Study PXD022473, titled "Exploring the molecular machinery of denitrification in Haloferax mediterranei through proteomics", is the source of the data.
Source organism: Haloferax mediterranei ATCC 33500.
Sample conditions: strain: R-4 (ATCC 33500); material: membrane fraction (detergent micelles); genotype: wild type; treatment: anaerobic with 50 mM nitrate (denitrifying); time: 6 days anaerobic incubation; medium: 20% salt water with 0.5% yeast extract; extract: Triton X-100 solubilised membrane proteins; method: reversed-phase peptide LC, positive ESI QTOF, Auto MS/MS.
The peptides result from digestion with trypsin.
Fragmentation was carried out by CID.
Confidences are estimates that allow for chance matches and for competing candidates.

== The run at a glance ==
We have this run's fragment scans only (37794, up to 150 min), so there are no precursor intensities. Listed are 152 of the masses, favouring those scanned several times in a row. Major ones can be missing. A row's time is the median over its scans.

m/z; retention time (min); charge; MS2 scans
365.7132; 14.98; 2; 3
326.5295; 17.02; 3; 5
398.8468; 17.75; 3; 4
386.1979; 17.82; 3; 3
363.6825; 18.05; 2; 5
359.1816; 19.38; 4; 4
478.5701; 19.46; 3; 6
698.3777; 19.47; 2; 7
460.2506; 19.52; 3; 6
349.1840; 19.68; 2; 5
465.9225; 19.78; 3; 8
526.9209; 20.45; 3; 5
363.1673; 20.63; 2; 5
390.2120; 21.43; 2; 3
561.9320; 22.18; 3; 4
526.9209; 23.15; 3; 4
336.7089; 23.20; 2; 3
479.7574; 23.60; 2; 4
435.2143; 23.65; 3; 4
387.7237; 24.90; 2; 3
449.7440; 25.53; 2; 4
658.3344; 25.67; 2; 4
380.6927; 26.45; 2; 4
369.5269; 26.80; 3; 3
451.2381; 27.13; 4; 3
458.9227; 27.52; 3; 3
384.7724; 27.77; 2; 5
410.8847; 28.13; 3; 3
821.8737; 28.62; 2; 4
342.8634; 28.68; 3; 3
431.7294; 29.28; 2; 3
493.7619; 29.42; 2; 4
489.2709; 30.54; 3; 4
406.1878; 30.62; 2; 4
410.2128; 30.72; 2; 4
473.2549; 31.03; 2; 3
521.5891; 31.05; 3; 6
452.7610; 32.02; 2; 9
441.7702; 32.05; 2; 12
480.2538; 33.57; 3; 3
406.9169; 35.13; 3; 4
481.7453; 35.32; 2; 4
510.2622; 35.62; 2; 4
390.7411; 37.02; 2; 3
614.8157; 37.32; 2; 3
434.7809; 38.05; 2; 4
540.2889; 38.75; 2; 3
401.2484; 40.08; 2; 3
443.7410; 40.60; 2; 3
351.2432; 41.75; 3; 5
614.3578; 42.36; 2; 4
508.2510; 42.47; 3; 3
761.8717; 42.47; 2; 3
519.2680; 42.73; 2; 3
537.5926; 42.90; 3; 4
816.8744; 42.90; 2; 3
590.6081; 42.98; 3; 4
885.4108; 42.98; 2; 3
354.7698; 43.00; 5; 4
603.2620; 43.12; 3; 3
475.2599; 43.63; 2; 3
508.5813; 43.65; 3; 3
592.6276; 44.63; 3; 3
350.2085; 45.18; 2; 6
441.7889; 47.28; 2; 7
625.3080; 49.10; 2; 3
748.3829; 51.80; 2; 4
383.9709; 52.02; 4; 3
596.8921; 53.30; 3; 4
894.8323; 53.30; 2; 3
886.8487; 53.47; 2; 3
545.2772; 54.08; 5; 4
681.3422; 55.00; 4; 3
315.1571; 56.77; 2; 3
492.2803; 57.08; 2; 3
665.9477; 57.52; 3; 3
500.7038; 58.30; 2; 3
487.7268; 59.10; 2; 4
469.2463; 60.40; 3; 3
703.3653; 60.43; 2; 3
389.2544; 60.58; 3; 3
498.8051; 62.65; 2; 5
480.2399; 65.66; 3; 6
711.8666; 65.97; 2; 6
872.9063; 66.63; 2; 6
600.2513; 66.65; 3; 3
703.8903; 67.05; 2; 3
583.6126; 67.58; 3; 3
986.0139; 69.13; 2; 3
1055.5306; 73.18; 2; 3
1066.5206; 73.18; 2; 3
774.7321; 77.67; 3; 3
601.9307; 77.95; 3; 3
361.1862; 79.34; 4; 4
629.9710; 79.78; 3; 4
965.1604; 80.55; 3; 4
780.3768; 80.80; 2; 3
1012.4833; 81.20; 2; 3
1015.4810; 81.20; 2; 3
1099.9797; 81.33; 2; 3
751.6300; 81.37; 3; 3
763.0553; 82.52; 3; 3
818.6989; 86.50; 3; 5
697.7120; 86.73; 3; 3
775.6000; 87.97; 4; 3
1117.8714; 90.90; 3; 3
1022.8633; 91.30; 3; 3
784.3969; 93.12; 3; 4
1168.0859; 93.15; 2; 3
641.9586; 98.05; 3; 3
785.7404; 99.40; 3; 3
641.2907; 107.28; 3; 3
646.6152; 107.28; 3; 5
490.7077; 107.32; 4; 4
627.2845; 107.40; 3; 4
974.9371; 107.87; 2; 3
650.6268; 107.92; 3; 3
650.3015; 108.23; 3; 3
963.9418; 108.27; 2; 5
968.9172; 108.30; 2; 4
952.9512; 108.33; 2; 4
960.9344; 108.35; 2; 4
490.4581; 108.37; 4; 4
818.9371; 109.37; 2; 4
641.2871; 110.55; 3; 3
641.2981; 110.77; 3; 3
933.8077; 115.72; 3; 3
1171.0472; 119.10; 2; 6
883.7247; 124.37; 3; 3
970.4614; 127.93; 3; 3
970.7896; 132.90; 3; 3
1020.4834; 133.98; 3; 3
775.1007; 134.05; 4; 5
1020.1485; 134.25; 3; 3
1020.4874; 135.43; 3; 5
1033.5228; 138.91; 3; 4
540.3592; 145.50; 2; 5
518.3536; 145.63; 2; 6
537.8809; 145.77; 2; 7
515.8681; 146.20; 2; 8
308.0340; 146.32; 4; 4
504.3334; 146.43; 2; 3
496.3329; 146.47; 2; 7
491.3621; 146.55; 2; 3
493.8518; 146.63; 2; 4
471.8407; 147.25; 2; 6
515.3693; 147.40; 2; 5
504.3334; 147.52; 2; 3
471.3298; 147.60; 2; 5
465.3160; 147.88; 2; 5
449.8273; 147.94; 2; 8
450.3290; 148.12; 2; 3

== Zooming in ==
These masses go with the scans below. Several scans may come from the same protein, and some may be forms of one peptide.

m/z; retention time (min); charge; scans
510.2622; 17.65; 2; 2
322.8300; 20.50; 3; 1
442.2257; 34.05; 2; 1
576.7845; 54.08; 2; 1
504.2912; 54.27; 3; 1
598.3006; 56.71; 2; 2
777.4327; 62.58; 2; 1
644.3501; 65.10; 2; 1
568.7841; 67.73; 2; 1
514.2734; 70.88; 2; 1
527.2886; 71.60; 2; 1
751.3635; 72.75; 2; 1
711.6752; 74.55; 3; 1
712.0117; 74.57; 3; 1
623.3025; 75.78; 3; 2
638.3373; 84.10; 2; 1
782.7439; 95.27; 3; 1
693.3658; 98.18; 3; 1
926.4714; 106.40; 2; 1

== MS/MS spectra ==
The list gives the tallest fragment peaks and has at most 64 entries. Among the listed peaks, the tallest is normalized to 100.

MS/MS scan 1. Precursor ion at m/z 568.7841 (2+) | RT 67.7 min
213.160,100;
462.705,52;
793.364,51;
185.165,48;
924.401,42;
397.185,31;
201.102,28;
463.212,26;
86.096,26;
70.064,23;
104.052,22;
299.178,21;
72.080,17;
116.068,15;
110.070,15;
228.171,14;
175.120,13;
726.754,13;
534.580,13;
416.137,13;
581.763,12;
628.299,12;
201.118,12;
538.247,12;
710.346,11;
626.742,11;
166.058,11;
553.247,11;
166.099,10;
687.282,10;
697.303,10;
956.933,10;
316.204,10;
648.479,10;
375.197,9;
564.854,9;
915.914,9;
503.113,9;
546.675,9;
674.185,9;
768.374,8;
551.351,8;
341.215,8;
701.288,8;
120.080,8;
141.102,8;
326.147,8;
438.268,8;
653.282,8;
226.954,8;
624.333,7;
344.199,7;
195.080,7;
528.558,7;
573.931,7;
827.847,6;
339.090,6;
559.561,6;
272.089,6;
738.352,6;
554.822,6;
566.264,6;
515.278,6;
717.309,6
Fragment ions: y1+ = 175.120, y7+ = 793.364, y7++ = 397.185, y8+ = 924.401, y8++ = 462.705, b2+ = 213.160, b3+ = 344.199, a2+ = 185.165, a3+ = 316.204, immonium P = 70.064, immonium V = 72.080, immonium L/I = 86.096, immonium M = 104.052, immonium F = 120.080
Proposed peptide: VIMPMGFADR [high]
Protein: Alpha/beta fold hydrolase (mhpC, I3R766)

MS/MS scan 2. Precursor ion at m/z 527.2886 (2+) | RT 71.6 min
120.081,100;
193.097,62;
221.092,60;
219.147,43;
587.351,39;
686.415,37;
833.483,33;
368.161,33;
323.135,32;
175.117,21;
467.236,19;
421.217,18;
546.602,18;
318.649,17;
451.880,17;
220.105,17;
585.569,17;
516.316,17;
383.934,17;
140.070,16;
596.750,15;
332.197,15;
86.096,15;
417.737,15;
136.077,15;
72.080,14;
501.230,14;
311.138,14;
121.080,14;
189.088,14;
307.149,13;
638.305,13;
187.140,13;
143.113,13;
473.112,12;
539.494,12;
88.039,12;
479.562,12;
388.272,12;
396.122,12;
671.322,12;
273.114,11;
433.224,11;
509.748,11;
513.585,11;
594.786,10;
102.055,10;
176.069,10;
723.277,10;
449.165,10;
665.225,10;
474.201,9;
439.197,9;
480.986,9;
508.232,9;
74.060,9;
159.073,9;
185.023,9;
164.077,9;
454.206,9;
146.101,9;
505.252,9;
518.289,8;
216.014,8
Fragment ions: y1+ = 175.117, y4+ = 516.316, y5+ = 587.351, y6+ = 686.415, y7+ = 833.483, b2+ = 221.092, b3+ = 368.161, b4+ = 467.236, a2+ = 193.097, precursor-H2O++ = 518.289, YF internal = 311.138, immonium V = 72.080, immonium L/I = 86.096, immonium E = 102.055, immonium F = 120.081, immonium Y = 136.077
Proposed peptide: GYFVAEVLR [very high]
Protein: Lysine--tRNA ligase (lysS, I3R5Y4)

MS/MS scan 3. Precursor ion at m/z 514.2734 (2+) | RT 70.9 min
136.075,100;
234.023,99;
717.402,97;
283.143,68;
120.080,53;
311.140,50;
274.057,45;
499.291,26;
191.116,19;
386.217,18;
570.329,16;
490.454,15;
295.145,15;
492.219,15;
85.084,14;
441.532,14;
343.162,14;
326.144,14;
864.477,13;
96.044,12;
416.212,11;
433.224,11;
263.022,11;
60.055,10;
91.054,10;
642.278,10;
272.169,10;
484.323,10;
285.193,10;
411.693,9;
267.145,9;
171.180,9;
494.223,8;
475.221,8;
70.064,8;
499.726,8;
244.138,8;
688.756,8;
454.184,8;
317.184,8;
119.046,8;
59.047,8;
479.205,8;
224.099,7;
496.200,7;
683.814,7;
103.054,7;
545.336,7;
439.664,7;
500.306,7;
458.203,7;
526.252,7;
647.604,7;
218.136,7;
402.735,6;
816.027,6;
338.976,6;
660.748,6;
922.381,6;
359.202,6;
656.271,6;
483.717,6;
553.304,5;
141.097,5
Fragment ions: y2+ = 272.169, y3+ = 386.217, y4+ = 499.291, y5+ = 570.329, y6+ = 717.402, y6++ = 359.202, y7+ = 864.477, b2+ = 311.140, b3+ = 458.203, y5-NH3+ = 553.304, a2+ = 283.143, immonium P = 70.064, immonium F = 120.080, immonium Y = 136.075
Proposed peptide: YFFALNPR [very high]
Protein: Lysine--tRNA ligase (lysS, I3R5Y4)

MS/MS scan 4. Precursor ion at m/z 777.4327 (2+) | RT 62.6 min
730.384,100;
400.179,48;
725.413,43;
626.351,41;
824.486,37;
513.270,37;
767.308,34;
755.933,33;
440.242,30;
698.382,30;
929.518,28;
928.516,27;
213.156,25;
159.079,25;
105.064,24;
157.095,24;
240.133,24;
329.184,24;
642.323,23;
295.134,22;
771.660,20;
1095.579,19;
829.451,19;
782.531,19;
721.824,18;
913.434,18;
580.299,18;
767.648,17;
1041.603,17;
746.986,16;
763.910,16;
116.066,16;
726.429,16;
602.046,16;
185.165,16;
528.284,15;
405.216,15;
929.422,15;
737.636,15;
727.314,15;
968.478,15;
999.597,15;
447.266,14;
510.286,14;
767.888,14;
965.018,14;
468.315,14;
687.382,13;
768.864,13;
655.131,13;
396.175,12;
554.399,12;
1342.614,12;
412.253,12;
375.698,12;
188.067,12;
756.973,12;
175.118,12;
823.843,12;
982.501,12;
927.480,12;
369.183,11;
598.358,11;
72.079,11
Fragment ions: y1+ = 175.118, y3+ = 447.266, y6+ = 730.384, y7+ = 829.451, y8+ = 928.516, y9+ = 1041.603, b2+ = 157.095, b5+ = 400.179, b6+ = 513.270, b7+ = 626.351, b8+ = 725.413, b9+ = 824.486, a7+ = 598.358, immonium V = 72.079, y8+ iso1 = 929.518
Proposed peptide: VGAGDIIVVPADTK[Carbamyl]R [high]
Protein: Conserved protein, contains double-stranded beta-helix domain (HFX_5143, I3R9R7)

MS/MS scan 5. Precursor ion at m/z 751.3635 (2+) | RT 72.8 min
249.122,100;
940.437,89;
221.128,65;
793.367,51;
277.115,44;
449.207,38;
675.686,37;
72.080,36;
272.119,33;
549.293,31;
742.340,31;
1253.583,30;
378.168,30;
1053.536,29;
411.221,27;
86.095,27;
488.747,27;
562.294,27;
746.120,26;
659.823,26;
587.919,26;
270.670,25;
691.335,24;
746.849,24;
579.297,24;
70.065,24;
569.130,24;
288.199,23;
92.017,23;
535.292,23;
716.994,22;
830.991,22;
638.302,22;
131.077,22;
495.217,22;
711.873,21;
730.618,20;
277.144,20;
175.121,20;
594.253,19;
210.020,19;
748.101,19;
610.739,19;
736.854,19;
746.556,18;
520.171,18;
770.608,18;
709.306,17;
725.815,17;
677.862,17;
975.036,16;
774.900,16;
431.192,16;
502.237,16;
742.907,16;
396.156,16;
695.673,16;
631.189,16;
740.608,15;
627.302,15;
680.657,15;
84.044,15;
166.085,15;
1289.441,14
Fragment ions: y1+ = 175.121, y5+ = 549.293, y7+ = 793.367, y8+ = 940.437, y9+ = 1053.536, y11+ = 1253.583, y11++ = 627.302, b2+ = 249.122, b3+ = 378.168, b4+ = 449.207, b5+ = 562.294, b4-H2O+ = 431.192, b6-H2O+ = 691.335, a2+ = 221.128, immonium V = 72.080, immonium E-H2O = 84.044, immonium L/I = 86.095
Proposed peptide: TFEALFEDSSTVR [very high]
Protein: Alpha/beta fold hydrolase (mhpC, I3R766)

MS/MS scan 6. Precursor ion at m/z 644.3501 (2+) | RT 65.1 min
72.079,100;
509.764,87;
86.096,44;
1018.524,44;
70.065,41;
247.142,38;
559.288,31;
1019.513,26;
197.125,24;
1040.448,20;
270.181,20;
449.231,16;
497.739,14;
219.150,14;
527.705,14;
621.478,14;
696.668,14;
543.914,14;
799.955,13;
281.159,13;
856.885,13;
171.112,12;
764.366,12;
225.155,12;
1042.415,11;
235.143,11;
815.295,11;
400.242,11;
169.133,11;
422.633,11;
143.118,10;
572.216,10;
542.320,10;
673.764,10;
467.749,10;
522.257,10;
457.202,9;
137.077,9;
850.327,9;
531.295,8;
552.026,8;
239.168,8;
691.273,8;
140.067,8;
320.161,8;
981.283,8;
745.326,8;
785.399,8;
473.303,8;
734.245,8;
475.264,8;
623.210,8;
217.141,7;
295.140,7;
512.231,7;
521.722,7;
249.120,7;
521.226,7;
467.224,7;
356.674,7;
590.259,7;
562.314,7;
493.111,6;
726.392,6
Fragment ions: y4+ = 449.231, y5+ = 562.314, y9+ = 1018.524, y9++ = 509.764, b2+ = 171.112, b3+ = 270.181, b7+ = 726.392, a2+ = 143.118, immonium P = 70.065, immonium V = 72.079, immonium L/I = 86.096
Proposed peptide: LGVPVEMISNTK [high]
Protein: Lysine--tRNA ligase (lysS, I3R5Y4)

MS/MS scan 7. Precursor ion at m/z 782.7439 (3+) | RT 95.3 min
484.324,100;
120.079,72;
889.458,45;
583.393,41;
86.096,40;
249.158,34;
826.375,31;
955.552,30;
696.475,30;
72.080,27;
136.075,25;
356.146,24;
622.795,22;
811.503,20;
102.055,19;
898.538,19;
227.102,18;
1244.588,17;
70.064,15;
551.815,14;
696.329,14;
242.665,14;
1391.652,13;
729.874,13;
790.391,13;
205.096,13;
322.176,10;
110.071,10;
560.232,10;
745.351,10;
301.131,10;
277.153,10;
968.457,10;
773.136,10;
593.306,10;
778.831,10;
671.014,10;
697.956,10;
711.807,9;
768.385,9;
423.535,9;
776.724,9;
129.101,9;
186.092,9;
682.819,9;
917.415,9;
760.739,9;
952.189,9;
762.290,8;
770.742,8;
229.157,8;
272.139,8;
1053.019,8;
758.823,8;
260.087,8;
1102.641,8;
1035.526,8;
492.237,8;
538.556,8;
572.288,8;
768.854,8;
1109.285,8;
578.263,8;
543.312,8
Fragment ions: y4+ = 484.324, y4++ = 242.665, y5+ = 583.393, y6+ = 696.475, y7+ = 811.503, y8+ = 898.538, y9+ = 955.552, y10+ = 1102.641, y10++ = 551.815, y19++ = 1035.526, b2+ = 277.153, b7+ = 790.391, b8+ = 889.458, b11+ = 1244.588, b11++ = 622.795, b12+ = 1391.652, b12++ = 696.329, y10-NH3++ = 543.312, a2+ = 249.158, precursor-H2O+++ = 776.724, FG internal = 205.096, PE internal = 227.102, GSD internal = 260.087, HY internal = 301.131, PEE internal = 356.146, PEEFG internal = 560.232, immonium P = 70.064, immonium V = 72.080, immonium L/I = 86.096, immonium E = 102.055, immonium H = 110.071, immonium F = 120.079, immonium Y = 136.075
Proposed peptide: LYGVGHYVPEEFGSDLVPLVR [very high]
Protein: Alpha/beta fold hydrolase (mhpC, I3R766)

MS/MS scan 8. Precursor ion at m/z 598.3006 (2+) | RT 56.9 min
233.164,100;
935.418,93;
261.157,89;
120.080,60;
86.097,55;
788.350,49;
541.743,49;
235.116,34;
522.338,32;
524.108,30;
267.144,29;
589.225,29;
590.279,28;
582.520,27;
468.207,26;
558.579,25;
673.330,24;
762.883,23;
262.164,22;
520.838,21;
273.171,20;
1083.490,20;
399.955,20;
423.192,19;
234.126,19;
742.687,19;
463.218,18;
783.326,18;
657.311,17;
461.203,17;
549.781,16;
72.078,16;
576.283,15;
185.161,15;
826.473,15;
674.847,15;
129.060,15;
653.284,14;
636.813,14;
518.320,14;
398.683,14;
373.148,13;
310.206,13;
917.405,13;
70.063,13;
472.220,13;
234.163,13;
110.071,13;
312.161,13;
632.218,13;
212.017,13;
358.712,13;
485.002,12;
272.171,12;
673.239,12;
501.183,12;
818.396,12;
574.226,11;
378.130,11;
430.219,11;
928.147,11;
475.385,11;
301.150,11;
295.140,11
Fragment ions: y2+ = 272.171, y6+ = 673.330, y7+ = 788.350, y8+ = 935.418, y8++ = 468.207, y9++ = 541.743, b2+ = 261.157, y3-NH3+ = 312.161, y8-H2O+ = 917.405, a2+ = 233.164, FDD internal = 378.130, immonium P = 70.063, immonium L/I = 86.097, immonium F = 120.080
Proposed peptide: LFFDDTQGPR [high]
Protein: Lysine--tRNA ligase (lysS, I3R5Y4)

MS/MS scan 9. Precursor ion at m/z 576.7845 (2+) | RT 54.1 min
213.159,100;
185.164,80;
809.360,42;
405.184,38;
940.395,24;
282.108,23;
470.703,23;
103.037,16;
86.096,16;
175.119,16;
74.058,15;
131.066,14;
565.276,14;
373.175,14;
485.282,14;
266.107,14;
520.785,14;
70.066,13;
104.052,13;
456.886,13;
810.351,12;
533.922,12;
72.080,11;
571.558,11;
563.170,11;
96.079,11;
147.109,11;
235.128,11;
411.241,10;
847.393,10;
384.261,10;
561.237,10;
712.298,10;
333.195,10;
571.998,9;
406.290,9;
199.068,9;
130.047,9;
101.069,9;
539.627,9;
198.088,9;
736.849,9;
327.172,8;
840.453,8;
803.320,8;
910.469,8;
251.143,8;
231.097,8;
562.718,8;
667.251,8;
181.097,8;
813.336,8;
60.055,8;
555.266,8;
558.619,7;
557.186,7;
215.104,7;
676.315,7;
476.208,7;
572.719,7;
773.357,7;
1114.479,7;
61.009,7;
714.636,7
Against scan 1, the neutral mass is about 16.00 Da heavier. The peaks in common include that scan's b2+ and y1+. Shifted by that mass, divided by the ion's charge: scan 1's y7+ to 809.360, y7++ to 405.184, y8+ to 940.395, y8++ to 470.703.
Fragment ions: y1+ = 175.119, y5+ = 565.276, y6+ = 712.298, y7+ = 809.360, y7++ = 405.184, y8+ = 940.395, y8++ = 470.703, b2+ = 213.159, a2+ = 185.164, immonium P = 70.066, immonium V = 72.080, immonium L/I = 86.096, immonium M = 104.052
Proposed peptide: VIMPM[Oxidation]GFADR [very high]
Protein: Alpha/beta fold hydrolase (mhpC, I3R766)

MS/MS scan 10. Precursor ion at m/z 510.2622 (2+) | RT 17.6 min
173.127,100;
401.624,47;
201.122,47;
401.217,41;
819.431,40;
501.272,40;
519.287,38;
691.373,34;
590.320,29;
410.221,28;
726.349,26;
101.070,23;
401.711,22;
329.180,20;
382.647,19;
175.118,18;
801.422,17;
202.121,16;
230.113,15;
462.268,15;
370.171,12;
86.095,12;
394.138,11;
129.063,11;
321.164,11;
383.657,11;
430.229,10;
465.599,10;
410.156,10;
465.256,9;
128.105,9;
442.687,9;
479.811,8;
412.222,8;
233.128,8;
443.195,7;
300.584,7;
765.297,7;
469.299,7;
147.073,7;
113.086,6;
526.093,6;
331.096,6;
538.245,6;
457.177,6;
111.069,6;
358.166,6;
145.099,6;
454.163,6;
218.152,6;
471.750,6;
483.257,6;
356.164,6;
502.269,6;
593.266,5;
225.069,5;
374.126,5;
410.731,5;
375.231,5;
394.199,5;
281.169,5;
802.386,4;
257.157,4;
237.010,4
Fragment ions: no assignments
Proposed peptide: no reliable match

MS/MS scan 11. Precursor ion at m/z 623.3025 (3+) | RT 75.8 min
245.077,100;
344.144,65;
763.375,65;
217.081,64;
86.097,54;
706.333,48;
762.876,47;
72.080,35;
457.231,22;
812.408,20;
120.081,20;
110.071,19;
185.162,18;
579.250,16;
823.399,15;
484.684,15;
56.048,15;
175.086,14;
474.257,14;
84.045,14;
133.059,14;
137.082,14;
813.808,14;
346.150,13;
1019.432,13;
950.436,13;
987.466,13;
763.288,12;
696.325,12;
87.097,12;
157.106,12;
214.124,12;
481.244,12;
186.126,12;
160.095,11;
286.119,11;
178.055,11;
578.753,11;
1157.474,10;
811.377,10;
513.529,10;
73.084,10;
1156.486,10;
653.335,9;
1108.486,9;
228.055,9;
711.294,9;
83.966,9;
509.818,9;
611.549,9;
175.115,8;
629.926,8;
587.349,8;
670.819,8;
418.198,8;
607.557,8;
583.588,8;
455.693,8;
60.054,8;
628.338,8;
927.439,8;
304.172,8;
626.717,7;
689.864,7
Fragment ions: y8+ = 1019.432, y9+ = 1156.486, y9++ = 578.753, y11++ = 670.819, y12++ = 706.333, y13++ = 762.876, y14++ = 812.408, b2+ = 245.077, b3+ = 344.144, b4+ = 457.231, y1-H2O+ = 157.106, a2+ = 217.081, immonium V = 72.080, immonium E-H2O = 84.045, immonium L/I = 86.097, immonium H = 110.071, y13++ iso1 = 763.375
Proposed peptide: DEVIAAIHEEADWVDR [high]
Protein: Alpha/beta fold hydrolase (mhpC, I3R766)

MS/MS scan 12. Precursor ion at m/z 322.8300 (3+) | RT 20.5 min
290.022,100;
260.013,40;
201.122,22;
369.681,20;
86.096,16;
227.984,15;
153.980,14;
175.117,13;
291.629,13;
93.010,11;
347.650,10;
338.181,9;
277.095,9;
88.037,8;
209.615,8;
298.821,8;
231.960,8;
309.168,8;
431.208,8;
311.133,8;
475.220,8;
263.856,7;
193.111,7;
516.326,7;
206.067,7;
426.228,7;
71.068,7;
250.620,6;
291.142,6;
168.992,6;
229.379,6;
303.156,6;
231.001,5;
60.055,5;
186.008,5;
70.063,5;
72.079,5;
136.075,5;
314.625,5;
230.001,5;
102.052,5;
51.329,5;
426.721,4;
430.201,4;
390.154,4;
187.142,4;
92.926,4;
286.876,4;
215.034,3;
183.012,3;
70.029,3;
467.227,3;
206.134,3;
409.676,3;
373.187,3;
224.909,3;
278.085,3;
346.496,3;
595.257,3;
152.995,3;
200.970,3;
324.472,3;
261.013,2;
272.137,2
Fragment ions: y1+ = 175.117, y2+ = 338.181, y3+ = 467.227, y4++ = 291.629, y5++ = 369.681, y6++ = 426.228, b3++ = 193.111, a2+ = 201.122, immonium L/I = 86.096, immonium Y = 136.075
Proposed peptide: DLRDEYR [high]
Protein: Alpha/beta fold hydrolase (mhpC, I3R766)

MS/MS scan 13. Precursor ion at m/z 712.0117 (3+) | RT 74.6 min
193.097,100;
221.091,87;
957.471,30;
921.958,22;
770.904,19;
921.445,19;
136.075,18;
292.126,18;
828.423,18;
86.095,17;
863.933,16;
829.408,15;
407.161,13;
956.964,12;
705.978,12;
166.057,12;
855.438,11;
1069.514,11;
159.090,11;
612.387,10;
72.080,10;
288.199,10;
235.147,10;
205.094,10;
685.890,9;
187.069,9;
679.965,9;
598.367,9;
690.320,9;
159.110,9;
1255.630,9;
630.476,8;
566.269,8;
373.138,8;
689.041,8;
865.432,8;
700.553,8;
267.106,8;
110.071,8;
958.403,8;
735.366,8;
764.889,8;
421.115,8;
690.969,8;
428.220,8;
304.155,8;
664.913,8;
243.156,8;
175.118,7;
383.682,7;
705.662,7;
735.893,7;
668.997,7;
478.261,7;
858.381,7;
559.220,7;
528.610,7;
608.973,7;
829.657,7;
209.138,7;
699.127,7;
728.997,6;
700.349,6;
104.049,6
Fragment ions: y1+ = 175.118, y2+ = 288.199, y7+ = 855.438, y7++ = 428.220, y9+ = 1069.514, y11+ = 1255.630, y14++ = 770.904, y15++ = 828.423, y16++ = 863.933, y17++ = 921.445, y18++ = 956.964, b2+ = 221.091, b3+ = 292.126, b4+ = 407.161, a2+ = 193.097, precursor-H2O+++ = 705.662, AD internal = 187.069, immonium V = 72.080, immonium L/I = 86.095, immonium H = 110.071, immonium Y = 136.075, y18++ iso1 = 957.471
Proposed peptide: GYADADATLSVVDSHVDELR via the M+1 peak [very high]
Protein: Uncharacterized protein (C439_02182, M0J9Q4)

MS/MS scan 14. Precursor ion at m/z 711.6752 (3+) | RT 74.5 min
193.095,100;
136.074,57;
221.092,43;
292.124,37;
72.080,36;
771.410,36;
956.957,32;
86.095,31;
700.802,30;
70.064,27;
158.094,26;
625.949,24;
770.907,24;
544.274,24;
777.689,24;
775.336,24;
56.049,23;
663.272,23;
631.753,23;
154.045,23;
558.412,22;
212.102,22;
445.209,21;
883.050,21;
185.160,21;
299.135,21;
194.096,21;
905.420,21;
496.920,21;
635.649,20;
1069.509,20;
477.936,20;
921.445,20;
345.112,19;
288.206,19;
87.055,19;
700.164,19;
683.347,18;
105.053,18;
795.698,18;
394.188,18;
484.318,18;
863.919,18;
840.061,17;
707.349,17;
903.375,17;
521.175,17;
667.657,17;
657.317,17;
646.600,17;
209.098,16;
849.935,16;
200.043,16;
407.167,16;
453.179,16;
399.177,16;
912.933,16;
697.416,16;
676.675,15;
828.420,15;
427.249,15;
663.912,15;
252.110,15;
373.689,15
Fragment ions: y2+ = 288.206, y9+ = 1069.509, y14++ = 770.907, y15++ = 828.420, y16++ = 863.919, y17++ = 921.445, y18++ = 956.957, b2+ = 221.092, b3+ = 292.124, y1-NH3+ = 158.094, y17-NH3++ = 912.933, a2+ = 193.095, immonium V = 72.080, immonium L/I = 86.095, immonium Y = 136.074, y14++ iso1 = 771.410
Proposed peptide: GYADADATLSVVDSHVDELR [high]
Protein: Uncharacterized protein (C439_02182, M0J9Q4)

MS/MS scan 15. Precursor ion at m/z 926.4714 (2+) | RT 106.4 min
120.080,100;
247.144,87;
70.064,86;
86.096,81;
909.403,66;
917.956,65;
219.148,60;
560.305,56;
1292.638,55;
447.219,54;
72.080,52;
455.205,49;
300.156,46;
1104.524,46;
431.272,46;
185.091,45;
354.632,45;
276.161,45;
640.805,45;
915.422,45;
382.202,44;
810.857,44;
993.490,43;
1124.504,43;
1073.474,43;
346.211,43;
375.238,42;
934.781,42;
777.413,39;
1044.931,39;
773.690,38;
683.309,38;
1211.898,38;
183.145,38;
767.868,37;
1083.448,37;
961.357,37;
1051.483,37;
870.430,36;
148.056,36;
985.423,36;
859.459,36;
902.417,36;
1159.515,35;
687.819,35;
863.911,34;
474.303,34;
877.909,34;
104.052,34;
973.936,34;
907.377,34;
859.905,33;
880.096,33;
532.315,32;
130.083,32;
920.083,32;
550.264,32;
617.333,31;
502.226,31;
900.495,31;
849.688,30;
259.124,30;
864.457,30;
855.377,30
Fragment ions: y3+ = 375.238, y4+ = 474.303, y7+ = 864.457, y8+ = 993.490, y11+ = 1292.638, b3+ = 300.156, b4+ = 447.219, b5+ = 560.305, b6+ = 617.333, b8+ = 859.459, a5+ = 532.315, precursor-NH3++ = 917.956, FVV internal = 346.211, immonium V = 72.080, immonium L/I = 86.096, immonium F = 120.080
Proposed peptide: LGEFLGELEQDFVVTR [high]
Protein: Lysine--tRNA ligase (lysS, I3R5Y4)

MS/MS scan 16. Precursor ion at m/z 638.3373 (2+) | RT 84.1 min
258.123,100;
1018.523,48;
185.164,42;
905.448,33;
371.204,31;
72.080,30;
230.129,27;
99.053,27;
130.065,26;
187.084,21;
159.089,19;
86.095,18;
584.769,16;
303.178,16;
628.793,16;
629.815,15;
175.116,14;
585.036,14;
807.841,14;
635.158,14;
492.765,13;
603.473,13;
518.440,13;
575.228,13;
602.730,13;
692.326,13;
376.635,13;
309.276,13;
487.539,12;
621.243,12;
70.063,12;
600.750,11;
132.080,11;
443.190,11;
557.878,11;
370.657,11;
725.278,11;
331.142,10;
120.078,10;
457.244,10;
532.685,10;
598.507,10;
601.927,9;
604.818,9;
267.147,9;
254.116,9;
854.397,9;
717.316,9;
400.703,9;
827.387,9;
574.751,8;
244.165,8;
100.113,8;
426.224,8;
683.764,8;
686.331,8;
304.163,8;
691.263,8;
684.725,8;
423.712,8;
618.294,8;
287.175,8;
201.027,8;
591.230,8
Fragment ions: y1+ = 175.116, y2+ = 303.178, y4+ = 618.294, y7+ = 905.448, y8+ = 1018.523, b2+ = 258.123, b3+ = 371.204, y6-H2O++ = 400.703, a2+ = 230.129, precursor-NH3++ = 629.815, immonium L/I = 86.095, immonium W = 159.089
Proposed peptide: AWLSSLWEQR [high]
Protein: Alpha/beta fold hydrolase (mhpC, I3R766)

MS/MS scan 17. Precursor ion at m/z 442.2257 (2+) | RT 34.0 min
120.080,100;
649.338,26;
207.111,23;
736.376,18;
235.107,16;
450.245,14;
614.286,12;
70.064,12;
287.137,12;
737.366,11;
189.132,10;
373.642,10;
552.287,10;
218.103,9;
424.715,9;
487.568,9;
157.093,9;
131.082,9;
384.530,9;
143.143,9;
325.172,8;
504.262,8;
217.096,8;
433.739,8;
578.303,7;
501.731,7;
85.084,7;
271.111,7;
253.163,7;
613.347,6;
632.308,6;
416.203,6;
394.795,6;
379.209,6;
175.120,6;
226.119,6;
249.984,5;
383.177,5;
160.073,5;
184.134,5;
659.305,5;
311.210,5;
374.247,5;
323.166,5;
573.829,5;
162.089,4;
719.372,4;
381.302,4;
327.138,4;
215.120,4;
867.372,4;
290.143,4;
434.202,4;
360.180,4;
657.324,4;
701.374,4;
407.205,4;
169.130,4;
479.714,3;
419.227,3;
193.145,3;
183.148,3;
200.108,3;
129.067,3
Fragment ions: y1+ = 175.120, y3+ = 379.209, y4+ = 450.245, y5+ = 578.303, y6+ = 649.338, y6++ = 325.172, y7+ = 736.376, b2+ = 235.107, b4+ = 434.202, y6-NH3+ = 632.308, y7-NH3++ = 360.180, b2-H2O+ = 217.096, a2+ = 207.111, AG internal = 129.067, SAQ internal = 287.137, immonium F = 120.080
Proposed peptide: FSAQAGFR [very high]
Protein: Conserved protein, contains double-stranded beta-helix domain (HFX_5143, I3R9R7)

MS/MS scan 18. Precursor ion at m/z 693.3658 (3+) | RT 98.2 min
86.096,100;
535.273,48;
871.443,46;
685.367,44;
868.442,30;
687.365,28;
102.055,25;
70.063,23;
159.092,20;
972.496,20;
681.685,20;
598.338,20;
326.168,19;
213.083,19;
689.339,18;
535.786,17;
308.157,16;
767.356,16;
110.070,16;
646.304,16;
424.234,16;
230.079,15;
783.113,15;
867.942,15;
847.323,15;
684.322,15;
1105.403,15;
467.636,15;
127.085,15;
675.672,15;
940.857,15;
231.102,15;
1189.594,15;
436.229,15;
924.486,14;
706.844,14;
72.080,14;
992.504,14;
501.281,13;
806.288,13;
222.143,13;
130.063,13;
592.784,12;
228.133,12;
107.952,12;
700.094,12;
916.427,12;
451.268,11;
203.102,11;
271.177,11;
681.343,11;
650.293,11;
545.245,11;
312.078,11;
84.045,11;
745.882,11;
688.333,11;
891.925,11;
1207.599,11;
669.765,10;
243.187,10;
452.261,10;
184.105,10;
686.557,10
Fragment ions: y3+ = 451.268, y4+ = 598.338, y5+ = 685.367, y6+ = 871.443, y6++ = 436.229, y7+ = 972.496, y8++ = 535.273, y11++ = 689.339, y12++ = 745.882, y14++ = 867.942, y15++ = 924.486, b2+ = 231.102, b11+ = 1207.599, b2-H2O+ = 213.083, b3-H2O+ = 326.168, b9-NH3+ = 992.504, b11-H2O+ = 1189.594, a1+ = 102.055, a2+ = 203.102, immonium P = 70.063, immonium E-H2O = 84.045, immonium L/I = 86.096, immonium H = 110.070, immonium W = 159.092, y14++ iso1 = 868.442
Proposed peptide: ETLLMLHGNPTWSFLYR [high]
Protein: Alpha/beta fold hydrolase (mhpC, I3R766)

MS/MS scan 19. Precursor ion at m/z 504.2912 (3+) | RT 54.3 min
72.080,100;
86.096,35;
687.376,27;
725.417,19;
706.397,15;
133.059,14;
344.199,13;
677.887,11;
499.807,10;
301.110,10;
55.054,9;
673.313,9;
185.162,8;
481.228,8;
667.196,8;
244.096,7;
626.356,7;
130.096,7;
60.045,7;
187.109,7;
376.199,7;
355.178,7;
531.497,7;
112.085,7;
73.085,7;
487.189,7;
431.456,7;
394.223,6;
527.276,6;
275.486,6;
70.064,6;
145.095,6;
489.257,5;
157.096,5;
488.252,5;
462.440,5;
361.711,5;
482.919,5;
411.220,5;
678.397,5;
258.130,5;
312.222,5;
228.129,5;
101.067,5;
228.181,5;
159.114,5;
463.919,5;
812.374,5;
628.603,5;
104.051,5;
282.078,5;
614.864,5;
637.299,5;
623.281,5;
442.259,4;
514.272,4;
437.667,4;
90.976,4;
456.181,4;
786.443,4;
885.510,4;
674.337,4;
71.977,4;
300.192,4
Compared with scan 4, this peptide measures about 43.00 Da lighter. The peaks in common include that scan's b2+, b7+ and b8+. Moved by the same mass: scan 4's y6+ to 687.376, y7+ to 786.443, y8+ to 885.510.
Fragment ions: y6+ = 687.376, y6++ = 344.199, y7+ = 786.443, y8+ = 885.510, y9++ = 499.807, y13++ = 677.887, y14++ = 706.397, b2+ = 157.096, b7+ = 626.356, b8+ = 725.417, immonium P = 70.064, immonium V = 72.080, immonium L/I = 86.096, immonium R-NH3 = 112.085, immonium V iso1 = 73.085
Proposed peptide: VGAGDIIVVPADTKR [high]
Protein: Conserved protein, contains double-stranded beta-helix domain (HFX_5143, I3R9R7)

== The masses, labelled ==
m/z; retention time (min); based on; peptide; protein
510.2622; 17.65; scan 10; unknown; -
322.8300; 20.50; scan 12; DLRDEYR; mhpC
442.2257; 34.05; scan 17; FSAQAGFR; Conserved protein, contains double-stranded beta-helix domain (I3R9R7)
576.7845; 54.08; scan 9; VIMPM[Oxidation]GFADR; mhpC
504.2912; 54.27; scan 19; VGAGDIIVVPADTKR; Conserved protein, contains double-stranded beta-helix domain (I3R9R7)
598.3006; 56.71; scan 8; LFFDDTQGPR; lysS
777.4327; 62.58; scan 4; VGAGDIIVVPADTK[Carbamyl]R; Conserved protein, contains double-stranded beta-helix domain (I3R9R7)
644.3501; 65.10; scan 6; LGVPVEMISNTK; lysS
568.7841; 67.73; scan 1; VIMPMGFADR; mhpC
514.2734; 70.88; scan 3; YFFALNPR; lysS
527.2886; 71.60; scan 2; GYFVAEVLR; lysS
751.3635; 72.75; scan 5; TFEALFEDSSTVR; mhpC
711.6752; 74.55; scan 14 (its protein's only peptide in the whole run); GYADADATLSVVDSHVDELR; Uncharacterized protein (M0J9Q4) (rests on one peptide)
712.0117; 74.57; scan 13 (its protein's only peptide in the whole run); GYADADATLSVVDSHVDELR via the M+1 peak; Uncharacterized protein (M0J9Q4) (rests on one peptide)
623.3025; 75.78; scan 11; DEVIAAIHEEADWVDR; mhpC
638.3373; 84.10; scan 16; AWLSSLWEQR; mhpC
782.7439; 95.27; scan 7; LYGVGHYVPEEFGSDLVPLVR; mhpC
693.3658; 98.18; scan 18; ETLLMLHGNPTWSFLYR; mhpC
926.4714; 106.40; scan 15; LGEFLGELEQDFVVTR; lysS

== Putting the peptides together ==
- Scans 1, 5, 7, 9, 11, 12, 16 and 18: 7 peptides of Alpha/beta fold hydrolase (mhpC, I3R766). These scans cover residues 10-25, 55-71, 76-82, 190-199, 233-242 and 268-301 of its 307 residues.
- Scans 2, 3, 6, 8 and 15: 5 peptides of Lysine--tRNA ligase (lysS, I3R5Y4). These scans cover residues 66-74, 153-164, 341-348 and 522-547 of its 552 residues.
- Scans 4, 17 and 19: 2 peptides of Conserved protein, contains double-stranded beta-helix domain (HFX_5143, I3R9R7). These scans cover residues 17-24 and 70-84 of its 125 residues.